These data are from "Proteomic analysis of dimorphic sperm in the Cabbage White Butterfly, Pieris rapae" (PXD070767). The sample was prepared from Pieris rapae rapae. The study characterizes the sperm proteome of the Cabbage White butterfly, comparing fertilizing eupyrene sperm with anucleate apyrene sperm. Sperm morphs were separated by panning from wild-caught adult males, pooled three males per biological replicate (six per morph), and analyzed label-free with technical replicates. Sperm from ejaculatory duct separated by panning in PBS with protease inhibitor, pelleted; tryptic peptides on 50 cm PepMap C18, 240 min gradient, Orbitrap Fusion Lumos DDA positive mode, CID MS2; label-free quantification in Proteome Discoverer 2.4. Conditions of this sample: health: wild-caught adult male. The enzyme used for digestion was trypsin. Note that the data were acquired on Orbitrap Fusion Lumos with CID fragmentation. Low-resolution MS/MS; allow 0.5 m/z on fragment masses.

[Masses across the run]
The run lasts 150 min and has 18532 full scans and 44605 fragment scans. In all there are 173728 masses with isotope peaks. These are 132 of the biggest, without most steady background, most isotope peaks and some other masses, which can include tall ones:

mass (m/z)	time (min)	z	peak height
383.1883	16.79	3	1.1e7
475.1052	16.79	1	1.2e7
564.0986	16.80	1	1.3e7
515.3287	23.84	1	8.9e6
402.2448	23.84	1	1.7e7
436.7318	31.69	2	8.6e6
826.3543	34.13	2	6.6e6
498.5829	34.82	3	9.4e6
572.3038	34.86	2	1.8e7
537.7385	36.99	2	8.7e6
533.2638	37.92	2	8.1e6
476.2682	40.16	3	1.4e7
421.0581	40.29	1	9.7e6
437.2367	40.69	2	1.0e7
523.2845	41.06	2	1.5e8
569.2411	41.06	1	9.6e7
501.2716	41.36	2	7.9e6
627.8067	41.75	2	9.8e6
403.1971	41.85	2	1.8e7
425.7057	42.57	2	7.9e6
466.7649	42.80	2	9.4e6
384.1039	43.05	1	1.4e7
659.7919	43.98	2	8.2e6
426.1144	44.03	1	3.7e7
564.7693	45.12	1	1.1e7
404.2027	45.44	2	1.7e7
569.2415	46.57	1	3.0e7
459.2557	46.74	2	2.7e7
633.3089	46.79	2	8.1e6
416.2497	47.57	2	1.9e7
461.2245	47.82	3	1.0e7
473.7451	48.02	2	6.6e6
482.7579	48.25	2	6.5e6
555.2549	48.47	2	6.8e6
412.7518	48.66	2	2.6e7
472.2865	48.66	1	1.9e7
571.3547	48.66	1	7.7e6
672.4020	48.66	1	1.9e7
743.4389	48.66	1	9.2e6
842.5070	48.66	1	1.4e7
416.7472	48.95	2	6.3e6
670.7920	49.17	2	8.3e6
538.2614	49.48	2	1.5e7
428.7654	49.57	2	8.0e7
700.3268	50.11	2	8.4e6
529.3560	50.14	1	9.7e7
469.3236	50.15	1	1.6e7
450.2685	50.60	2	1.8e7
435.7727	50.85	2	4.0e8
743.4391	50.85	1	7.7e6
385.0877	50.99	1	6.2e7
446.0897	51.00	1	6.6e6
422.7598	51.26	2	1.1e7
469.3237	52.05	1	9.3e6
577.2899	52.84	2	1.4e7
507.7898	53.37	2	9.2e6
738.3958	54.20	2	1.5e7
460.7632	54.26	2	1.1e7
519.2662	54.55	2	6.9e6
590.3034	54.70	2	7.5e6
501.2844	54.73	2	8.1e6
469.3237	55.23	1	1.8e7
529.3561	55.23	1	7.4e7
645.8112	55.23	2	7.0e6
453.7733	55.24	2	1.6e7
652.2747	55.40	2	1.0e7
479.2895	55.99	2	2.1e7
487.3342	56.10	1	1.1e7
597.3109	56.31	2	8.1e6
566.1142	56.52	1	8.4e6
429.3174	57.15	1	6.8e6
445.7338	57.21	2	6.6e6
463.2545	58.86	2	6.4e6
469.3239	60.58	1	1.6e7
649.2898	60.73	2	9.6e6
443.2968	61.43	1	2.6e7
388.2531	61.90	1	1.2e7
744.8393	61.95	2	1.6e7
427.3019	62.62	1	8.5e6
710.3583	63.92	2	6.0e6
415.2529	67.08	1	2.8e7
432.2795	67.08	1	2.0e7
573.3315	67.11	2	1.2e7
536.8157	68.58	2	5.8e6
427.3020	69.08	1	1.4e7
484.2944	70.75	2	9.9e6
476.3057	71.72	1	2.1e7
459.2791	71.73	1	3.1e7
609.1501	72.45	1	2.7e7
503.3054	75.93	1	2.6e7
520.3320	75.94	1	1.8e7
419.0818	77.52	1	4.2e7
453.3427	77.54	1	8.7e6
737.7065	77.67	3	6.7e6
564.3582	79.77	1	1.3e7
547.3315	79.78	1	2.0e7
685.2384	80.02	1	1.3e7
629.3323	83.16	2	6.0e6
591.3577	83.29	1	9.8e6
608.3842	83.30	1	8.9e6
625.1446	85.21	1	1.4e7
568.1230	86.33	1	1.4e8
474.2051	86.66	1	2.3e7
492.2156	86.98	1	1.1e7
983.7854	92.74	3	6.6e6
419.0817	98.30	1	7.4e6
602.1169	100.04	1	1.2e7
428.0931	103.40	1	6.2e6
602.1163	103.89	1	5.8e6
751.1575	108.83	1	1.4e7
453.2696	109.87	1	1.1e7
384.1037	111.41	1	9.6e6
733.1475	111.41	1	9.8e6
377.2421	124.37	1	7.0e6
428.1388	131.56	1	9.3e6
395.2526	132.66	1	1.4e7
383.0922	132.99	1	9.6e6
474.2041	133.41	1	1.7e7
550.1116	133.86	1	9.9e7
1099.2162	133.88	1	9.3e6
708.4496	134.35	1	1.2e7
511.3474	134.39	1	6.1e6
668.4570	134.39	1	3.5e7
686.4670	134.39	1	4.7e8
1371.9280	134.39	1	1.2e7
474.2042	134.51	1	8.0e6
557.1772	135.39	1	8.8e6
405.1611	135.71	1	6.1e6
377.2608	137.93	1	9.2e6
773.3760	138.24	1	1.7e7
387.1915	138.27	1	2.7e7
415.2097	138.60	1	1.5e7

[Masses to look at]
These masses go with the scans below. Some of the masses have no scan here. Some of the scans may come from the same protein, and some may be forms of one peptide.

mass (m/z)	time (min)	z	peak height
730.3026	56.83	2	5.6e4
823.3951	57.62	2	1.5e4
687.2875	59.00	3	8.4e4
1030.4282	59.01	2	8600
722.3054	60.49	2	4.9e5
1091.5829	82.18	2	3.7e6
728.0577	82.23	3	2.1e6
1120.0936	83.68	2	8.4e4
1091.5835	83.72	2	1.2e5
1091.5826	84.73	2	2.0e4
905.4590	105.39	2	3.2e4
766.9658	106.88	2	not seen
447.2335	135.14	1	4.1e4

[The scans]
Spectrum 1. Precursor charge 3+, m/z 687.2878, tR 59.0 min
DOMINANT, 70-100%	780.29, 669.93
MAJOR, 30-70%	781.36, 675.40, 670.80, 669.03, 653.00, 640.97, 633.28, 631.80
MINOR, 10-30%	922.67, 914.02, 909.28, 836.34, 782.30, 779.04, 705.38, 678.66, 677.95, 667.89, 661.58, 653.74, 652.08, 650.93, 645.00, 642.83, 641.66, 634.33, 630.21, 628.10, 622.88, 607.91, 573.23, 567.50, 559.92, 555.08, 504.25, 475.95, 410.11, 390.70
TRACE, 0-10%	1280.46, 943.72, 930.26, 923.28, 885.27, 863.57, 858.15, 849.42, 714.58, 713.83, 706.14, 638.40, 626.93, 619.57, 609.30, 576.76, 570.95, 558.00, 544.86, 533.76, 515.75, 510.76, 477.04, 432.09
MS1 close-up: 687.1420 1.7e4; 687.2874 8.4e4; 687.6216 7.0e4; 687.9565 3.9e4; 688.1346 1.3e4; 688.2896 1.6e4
First choice: TDEDRMSDNSEFEDLTR (prob. 95%)
From: Uncharacterized protein (A0A220K8L8, Pieris rapae)
Marked peaks:
| m/z | ion |
|---|---|
| 390.70 | y6++ |
| 475.95 | b8++ |
| 504.25 | y4+ |
| 631.80 | b11-H2O++ |
| 633.28 | y5+ |
| 634.33 | y5+ isotope |
| 640.97 | b11++ |
| 653.74 | y16+++ |
| 705.38 | b12-H2O++ |
| 714.58 | b12++ |
| 779.04 | b13++ |
| 780.29 | y6+ |
| 781.36 | y6+ isotope |
| 836.34 | b14++ |
| 858.15 | y14++ |
| 909.28 | y7+ |
| 922.67 | y15++ |
| 943.72 | b16++ |
| 1280.46 | b11+ |

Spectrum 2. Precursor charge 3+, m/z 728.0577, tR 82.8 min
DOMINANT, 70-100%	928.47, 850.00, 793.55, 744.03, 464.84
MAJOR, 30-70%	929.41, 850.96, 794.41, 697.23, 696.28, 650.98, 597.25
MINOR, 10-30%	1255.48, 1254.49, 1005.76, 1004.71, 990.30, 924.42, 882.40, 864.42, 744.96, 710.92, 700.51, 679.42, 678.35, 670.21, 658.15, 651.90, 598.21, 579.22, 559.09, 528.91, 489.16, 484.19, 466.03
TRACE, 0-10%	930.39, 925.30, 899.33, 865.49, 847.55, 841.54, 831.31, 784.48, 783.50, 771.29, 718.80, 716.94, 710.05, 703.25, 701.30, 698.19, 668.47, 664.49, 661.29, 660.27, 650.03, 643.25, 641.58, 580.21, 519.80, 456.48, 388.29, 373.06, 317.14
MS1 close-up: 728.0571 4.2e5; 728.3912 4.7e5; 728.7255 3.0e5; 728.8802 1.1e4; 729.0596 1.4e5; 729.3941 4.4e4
First choice: SSPLVIVSVDEQPQDVTALGK (prob. 99%)
From: Uncharacterized protein (A0A220K8L8, Pieris rapae)
Marked peaks:
| m/z | ion |
|---|---|
| 317.14 | y3+ |
| 388.29 | y4+ |
| 464.84 | y9++ |
| 484.19 | b5+ |
| 489.16 | y5+ |
| 519.80 | y10-H2O++ |
| 528.91 | y10++ |
| 579.22 | b6-H2O+ |
| 597.25 | b6+ |
| 598.21 | b6+ isotope |
| 650.98 | y12++ |
| 678.35 | b7-H2O+ |
| 679.42 | b7-H2O+ isotope |
| 696.28 | b7+ |
| 700.51 | y13++ |
| 703.25 | y7+ |
| 744.03 | y14++ |
| 783.50 | b8+ |
| 784.48 | y15-H2O++ |
| 793.55 | y15++ |
| 831.31 | y8+ |
| 847.55 | b16++ |
| 850.00 | y16++ |
| 864.42 | b9-H2O+ |
| 865.49 | b9-H2O+ isotope |
| 882.40 | b9+ |
| 899.33 | y17++ |
| 924.42 | b18-H2O++ |
| 928.47 | y9+ |
| 929.41 | y9+ isotope |
| 990.30 | b19++ |
| 1004.71 | y19++ |
| 1254.49 | b12+ |
| 1255.48 | b12+ isotope |

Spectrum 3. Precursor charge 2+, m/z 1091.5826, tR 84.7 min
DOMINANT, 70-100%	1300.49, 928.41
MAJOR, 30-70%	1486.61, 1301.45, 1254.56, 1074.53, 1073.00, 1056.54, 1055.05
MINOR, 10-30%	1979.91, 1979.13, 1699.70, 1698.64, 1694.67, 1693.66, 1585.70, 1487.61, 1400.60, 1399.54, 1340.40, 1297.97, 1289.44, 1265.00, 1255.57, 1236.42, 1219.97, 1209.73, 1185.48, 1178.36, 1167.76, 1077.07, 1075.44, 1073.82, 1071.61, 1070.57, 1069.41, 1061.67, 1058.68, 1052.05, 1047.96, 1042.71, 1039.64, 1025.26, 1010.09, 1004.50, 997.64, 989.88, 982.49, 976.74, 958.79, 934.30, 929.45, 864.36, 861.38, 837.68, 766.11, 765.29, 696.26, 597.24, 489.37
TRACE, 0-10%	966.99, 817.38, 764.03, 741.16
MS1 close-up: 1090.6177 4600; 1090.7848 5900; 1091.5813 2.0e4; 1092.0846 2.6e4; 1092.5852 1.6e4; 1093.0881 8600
Same neutral mass as scan 2, in a different charge state, but 2 min later. The peaks in common include scan 2's b6+, b7+, b12+, y9+ and y19++.
First choice: SSPLVIVSVDEQPQDVTALGK (prob. 99%)
From: Uncharacterized protein (A0A220K8L8, Pieris rapae)
Marked peaks:
| m/z | ion |
|---|---|
| 597.24 | b6+ |
| 696.26 | b7+ |
| 765.29 | b8-H2O+ |
| 864.36 | b9-H2O+ |
| 928.41 | y9+ |
| 929.45 | y9+ isotope |
| 1004.50 | y19++ |
| 1047.96 | y20++ |
| 1056.54 | y10+ |
| 1185.48 | y11+ |
| 1254.56 | b12+ |
| 1255.57 | b12+ isotope |
| 1300.49 | y12+ |
| 1301.45 | y12+ isotope |
| 1399.54 | y13+ |
| 1400.60 | y13+ isotope |
| 1486.61 | y14+ |
| 1487.61 | y14+ isotope |
| 1585.70 | y15+ |
| 1693.66 | b16+ |
| 1698.64 | y16+ |
| 1699.70 | y16+ isotope |

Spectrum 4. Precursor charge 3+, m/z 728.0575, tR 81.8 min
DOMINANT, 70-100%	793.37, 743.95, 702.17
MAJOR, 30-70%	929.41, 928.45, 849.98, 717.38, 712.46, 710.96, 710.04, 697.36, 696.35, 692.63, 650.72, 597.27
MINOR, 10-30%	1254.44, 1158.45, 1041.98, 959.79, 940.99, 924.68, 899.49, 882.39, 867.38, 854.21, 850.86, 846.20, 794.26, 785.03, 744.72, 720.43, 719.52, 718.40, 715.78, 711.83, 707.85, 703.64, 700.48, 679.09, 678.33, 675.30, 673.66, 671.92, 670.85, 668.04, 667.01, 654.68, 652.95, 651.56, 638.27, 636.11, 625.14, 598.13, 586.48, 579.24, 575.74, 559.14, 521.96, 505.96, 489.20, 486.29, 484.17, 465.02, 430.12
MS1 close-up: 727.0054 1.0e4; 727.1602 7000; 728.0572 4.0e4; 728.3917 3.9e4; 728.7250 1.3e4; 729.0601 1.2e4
The same neutral mass as scan 3, in a different charge state, but 3 min earlier. Shared peaks include that scan's b6+, b7+, b12+ and y9+.
First choice: SSPLVIVSVDEQPQDVTALGK (prob. 90%)
From: Uncharacterized protein (A0A220K8L8, Pieris rapae)
Marked peaks:
| m/z | ion |
|---|---|
| 484.17 | b5+ |
| 489.20 | y5+ |
| 579.24 | b6-H2O+ |
| 597.27 | b6+ |
| 598.13 | b6+ isotope |
| 650.72 | y12++ |
| 678.33 | b7-H2O+ |
| 696.35 | b7+ |
| 700.48 | y13++ |
| 743.95 | y14++ |
| 793.37 | y15++ |
| 849.98 | y16++ |
| 882.39 | b9+ |
| 899.49 | y17++ |
| 928.45 | y9+ |
| 929.41 | y9+ isotope |
| 1254.44 | b12+ |

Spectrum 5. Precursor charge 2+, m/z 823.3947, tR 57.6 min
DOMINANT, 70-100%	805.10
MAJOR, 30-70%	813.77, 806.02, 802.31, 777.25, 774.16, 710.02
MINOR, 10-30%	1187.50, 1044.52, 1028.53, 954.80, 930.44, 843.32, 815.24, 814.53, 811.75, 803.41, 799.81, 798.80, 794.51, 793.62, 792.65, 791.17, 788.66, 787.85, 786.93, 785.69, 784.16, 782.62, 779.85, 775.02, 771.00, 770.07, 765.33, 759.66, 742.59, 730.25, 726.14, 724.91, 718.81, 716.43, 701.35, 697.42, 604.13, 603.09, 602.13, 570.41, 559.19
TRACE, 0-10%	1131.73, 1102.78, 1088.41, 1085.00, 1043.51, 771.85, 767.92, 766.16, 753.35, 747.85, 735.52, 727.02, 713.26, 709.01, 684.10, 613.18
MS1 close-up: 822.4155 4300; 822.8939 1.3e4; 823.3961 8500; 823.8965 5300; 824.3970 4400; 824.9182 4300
First choice: GDIGDTGVSLQGPEGSR isolated at M+1 (prob. 80%)
From: Collagen IV NC1 domain-containing protein (PIBRA_LOCUS2716, A0A9P0T9R2, Pieris brassicae), if the peptide is right
Marked peaks:
| m/z | ion |
|---|---|
| 559.19 | b6+ |
| 602.13 | y6+ |
| 603.09 | y6+ isotope |
| 730.25 | y7+ |
| 802.31 | b9+ |
| 813.77 | parent-H2O++ |
| 843.32 | y8+ |
| 930.44 | y9+ |
| 1043.51 | b11+ |
| 1187.50 | y12+ |

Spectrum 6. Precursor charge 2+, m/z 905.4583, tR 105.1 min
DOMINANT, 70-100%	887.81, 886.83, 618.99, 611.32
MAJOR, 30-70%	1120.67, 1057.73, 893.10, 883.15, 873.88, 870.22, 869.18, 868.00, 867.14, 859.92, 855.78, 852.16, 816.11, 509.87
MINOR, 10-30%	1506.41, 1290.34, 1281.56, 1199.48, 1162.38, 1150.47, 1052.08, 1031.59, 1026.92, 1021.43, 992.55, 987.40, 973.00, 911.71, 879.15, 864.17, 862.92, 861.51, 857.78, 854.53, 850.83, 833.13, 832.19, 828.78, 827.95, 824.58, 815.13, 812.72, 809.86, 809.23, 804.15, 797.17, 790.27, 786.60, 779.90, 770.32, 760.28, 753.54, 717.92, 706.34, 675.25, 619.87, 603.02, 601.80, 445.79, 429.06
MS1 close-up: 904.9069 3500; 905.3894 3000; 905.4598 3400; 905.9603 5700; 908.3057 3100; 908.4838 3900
First choice: no confident match

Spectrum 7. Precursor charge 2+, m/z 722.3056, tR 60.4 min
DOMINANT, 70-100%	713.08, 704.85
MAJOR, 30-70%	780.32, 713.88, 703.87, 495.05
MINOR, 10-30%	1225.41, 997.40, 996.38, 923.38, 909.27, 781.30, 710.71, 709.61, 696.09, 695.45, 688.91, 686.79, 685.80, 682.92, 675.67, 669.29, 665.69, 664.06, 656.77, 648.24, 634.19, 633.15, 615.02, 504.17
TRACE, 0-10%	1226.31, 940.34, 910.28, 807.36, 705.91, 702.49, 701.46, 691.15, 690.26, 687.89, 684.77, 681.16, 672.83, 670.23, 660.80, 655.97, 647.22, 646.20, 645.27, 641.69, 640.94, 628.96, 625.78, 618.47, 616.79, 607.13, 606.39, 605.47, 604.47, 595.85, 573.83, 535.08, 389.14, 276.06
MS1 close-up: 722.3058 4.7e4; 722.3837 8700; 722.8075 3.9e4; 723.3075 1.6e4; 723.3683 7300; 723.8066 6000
Relative to scan 1, the neutral mass is about 616.24 Da lighter. The peaks in common include scan 1's y4+, y5+, y6+ and y7+. Shifted by that mass: scan 1's b11+ to 664.06 (b6+ here).
First choice: MSDNSEFEDLTR (prob. 99%)
From: Uncharacterized protein (A0A220K8L8, Pieris rapae)
Marked peaks:
| m/z | ion |
|---|---|
| 276.06 | y2+ |
| 389.14 | y3+ |
| 504.17 | y4+ |
| 535.08 | b5+ |
| 633.15 | y5+ |
| 634.19 | y5+ isotope |
| 646.20 | b6-H2O+ |
| 656.77 | y11++ |
| 664.06 | b6+ |
| 713.08 | parent-H2O++ |
| 780.32 | y6+ |
| 781.30 | y6+ isotope |
| 909.27 | y7+ |
| 910.28 | y7+ isotope |
| 940.34 | b8+ |
| 996.38 | y8+ |
| 997.40 | y8+ isotope |
| 1225.41 | y10+ |
| 1226.31 | y10+ isotope |

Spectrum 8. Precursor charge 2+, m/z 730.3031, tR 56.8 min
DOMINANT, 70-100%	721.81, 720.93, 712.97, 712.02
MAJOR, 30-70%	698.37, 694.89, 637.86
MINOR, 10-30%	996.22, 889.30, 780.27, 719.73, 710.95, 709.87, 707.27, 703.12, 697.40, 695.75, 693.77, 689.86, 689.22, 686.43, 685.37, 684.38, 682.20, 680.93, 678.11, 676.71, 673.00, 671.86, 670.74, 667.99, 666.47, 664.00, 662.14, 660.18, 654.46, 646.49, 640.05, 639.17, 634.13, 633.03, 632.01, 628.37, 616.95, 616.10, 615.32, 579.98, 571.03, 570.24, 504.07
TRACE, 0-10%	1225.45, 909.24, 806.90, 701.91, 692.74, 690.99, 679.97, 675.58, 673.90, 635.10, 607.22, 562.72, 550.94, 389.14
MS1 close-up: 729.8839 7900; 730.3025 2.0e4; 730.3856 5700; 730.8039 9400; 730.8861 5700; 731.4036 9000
Relative to scan 7, the neutral mass is about 15.99 Da heavier. The peaks in common include that scan's y3+, y6+, y7+ and y10+.
First choice: M(ox)SDNSEFEDLTR (prob. 99%)
From: Uncharacterized protein (A0A220K8L8, Pieris rapae)
Marked peaks:
| m/z | ion |
|---|---|
| 389.14 | y3+ |
| 615.32 | y5-H2O+ |
| 662.14 | b6-H2O+ |
| 720.93 | parent-H2O++ |
| 780.27 | y6+ |
| 909.24 | y7+ |
| 1225.45 | y10+ |

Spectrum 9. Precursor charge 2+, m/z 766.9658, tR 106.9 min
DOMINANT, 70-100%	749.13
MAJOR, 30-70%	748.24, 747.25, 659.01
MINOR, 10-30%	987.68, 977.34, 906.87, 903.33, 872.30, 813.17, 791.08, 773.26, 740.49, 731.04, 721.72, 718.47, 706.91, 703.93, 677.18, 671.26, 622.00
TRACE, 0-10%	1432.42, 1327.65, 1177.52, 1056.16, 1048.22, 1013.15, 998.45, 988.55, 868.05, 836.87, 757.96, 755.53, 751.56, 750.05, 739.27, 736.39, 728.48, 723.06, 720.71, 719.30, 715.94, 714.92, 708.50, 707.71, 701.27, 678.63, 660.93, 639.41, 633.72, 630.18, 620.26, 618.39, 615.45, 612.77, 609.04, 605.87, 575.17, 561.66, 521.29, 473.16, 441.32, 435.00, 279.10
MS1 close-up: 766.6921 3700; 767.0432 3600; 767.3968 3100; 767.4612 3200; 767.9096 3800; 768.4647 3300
First choice: unknown

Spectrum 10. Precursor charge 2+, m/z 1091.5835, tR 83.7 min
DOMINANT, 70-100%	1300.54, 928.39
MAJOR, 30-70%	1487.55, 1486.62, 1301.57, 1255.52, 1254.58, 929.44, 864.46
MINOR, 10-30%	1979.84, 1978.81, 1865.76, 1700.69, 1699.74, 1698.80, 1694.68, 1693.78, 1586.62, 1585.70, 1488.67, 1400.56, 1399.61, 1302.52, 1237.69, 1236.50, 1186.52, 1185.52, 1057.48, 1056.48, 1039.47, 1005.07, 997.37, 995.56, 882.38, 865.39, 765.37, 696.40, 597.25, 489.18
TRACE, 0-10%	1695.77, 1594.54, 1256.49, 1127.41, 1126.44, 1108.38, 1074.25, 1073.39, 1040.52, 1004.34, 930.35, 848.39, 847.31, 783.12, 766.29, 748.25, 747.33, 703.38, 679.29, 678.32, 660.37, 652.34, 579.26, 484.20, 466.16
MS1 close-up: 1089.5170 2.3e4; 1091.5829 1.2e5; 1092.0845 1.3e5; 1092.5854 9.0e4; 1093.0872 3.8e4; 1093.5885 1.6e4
Same neutral mass as scan 2, at another charge. The peaks in common include that scan's b6+, b7+, b9+, b12+, y5+, y7+, y9+ and y19++.
First choice: SSPLVIVSVDEQPQDVTALGK (prob. 99%)
From: Uncharacterized protein (A0A220K8L8, Pieris rapae)
Marked peaks:
| m/z | ion |
|---|---|
| 466.16 | b5-H2O+ |
| 484.20 | b5+ |
| 489.18 | y5+ |
| 579.26 | b6-H2O+ |
| 597.25 | b6+ |
| 678.32 | b7-H2O+ |
| 679.29 | b7-NH3+ |
| 696.40 | b7+ |
| 703.38 | y7+ |
| 765.37 | b8-H2O+ |
| 766.29 | b8-H2O+ isotope |
| 864.46 | b9-H2O+ |
| 865.39 | b9-H2O+ isotope |
| 882.38 | b9+ |
| 928.39 | y9+ |
| 929.44 | y9+ isotope |
| 995.56 | y19-H2O++ |
| 997.37 | b10+ |
| 1004.34 | y19++ |
| 1039.47 | y10-NH3+ |
| 1040.52 | y10-NH3+ isotope |
| 1056.48 | y10+ |
| 1057.48 | y10+ isotope |
| 1108.38 | b11-H2O+ |
| 1126.44 | b11+ |
| 1185.52 | y11+ |
| 1186.52 | y11+ isotope |
| 1236.50 | b12-H2O+ |
| 1237.69 | b12-H2O+ isotope |
| 1254.58 | b12+ |
| 1255.52 | b12+ isotope |
| 1300.54 | y12+ |
| 1301.57 | y12+ isotope |
| 1399.61 | y13+ |
| 1400.56 | y13+ isotope |
| 1486.62 | y14+ |
| 1487.55 | y14+ isotope |
| 1585.70 | y15+ |
| 1693.78 | b16+ |
| 1694.68 | b16+ isotope |
| 1698.80 | y16+ |
| 1699.74 | y16+ isotope |
| 1865.76 | b18+ |
| 1978.81 | b19+ |
| 1979.84 | b19+ isotope |

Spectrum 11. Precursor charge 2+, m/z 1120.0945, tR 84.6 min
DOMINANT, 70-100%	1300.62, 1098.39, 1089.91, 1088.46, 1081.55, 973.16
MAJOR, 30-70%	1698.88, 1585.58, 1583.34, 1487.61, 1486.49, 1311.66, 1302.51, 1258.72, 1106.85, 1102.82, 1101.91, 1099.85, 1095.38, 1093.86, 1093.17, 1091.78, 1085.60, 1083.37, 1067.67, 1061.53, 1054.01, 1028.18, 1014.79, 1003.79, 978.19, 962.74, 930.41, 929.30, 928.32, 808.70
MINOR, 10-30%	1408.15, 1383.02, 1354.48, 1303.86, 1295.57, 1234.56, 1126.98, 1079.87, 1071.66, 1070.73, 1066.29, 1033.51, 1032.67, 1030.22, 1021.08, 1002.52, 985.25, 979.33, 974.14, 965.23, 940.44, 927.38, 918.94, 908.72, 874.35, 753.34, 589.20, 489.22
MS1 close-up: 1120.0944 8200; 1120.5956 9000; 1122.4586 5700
First choice: (cam)-SSPLVIVSVDEQPQDVTALGK (prob. 35%)
From: Uncharacterized protein (A0A220K8L8, Pieris rapae), if the peptide is right
Marked peaks:
| m/z | ion |
|---|---|
| 489.22 | y5+ |
| 753.34 | b7+ |
| 928.32 | y9+ |
| 929.30 | y9+ isotope |
| 1300.62 | y12+ |
| 1311.66 | b12+ |
| 1486.49 | y14+ |
| 1487.61 | y14+ isotope |
| 1585.58 | y15+ |
| 1698.88 | y16+ |

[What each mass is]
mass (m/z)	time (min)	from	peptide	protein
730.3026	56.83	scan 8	M(ox)SDNSEFEDLTR	Uncharacterized protein (A0A220K8L8)
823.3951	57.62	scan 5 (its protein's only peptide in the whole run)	GDIGDTGVSLQGPEGSR isolated at M+1 (uncertain)	Collagen IV NC1 domain-containing protein (A0A9P0T9R2), if the peptide is right (rests on one peptide)
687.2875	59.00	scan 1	TDEDRMSDNSEFEDLTR	Uncharacterized protein (A0A220K8L8)
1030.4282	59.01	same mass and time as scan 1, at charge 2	TDEDRMSDNSEFEDLTR	Uncharacterized protein (A0A220K8L8)
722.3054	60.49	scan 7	MSDNSEFEDLTR	Uncharacterized protein (A0A220K8L8)
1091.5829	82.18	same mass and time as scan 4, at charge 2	SSPLVIVSVDEQPQDVTALGK	Uncharacterized protein (A0A220K8L8)
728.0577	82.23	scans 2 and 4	SSPLVIVSVDEQPQDVTALGK	Uncharacterized protein (A0A220K8L8)
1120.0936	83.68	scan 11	(cam)-SSPLVIVSVDEQPQDVTALGK (only a guess)	Uncharacterized protein (A0A220K8L8), if the peptide is right
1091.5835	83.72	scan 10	SSPLVIVSVDEQPQDVTALGK	Uncharacterized protein (A0A220K8L8)
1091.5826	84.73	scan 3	SSPLVIVSVDEQPQDVTALGK	Uncharacterized protein (A0A220K8L8)
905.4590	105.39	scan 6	unknown	-
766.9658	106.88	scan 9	unknown	-
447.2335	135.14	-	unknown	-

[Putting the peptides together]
- Scans 1, 2, 3, 4, 7, 8 and 10: 3 peptides of Uncharacterized protein (A0A220K8L8, Pieris rapae). These scans cover residues 141-178 of its 206 residues. Scan 11 may belong here too.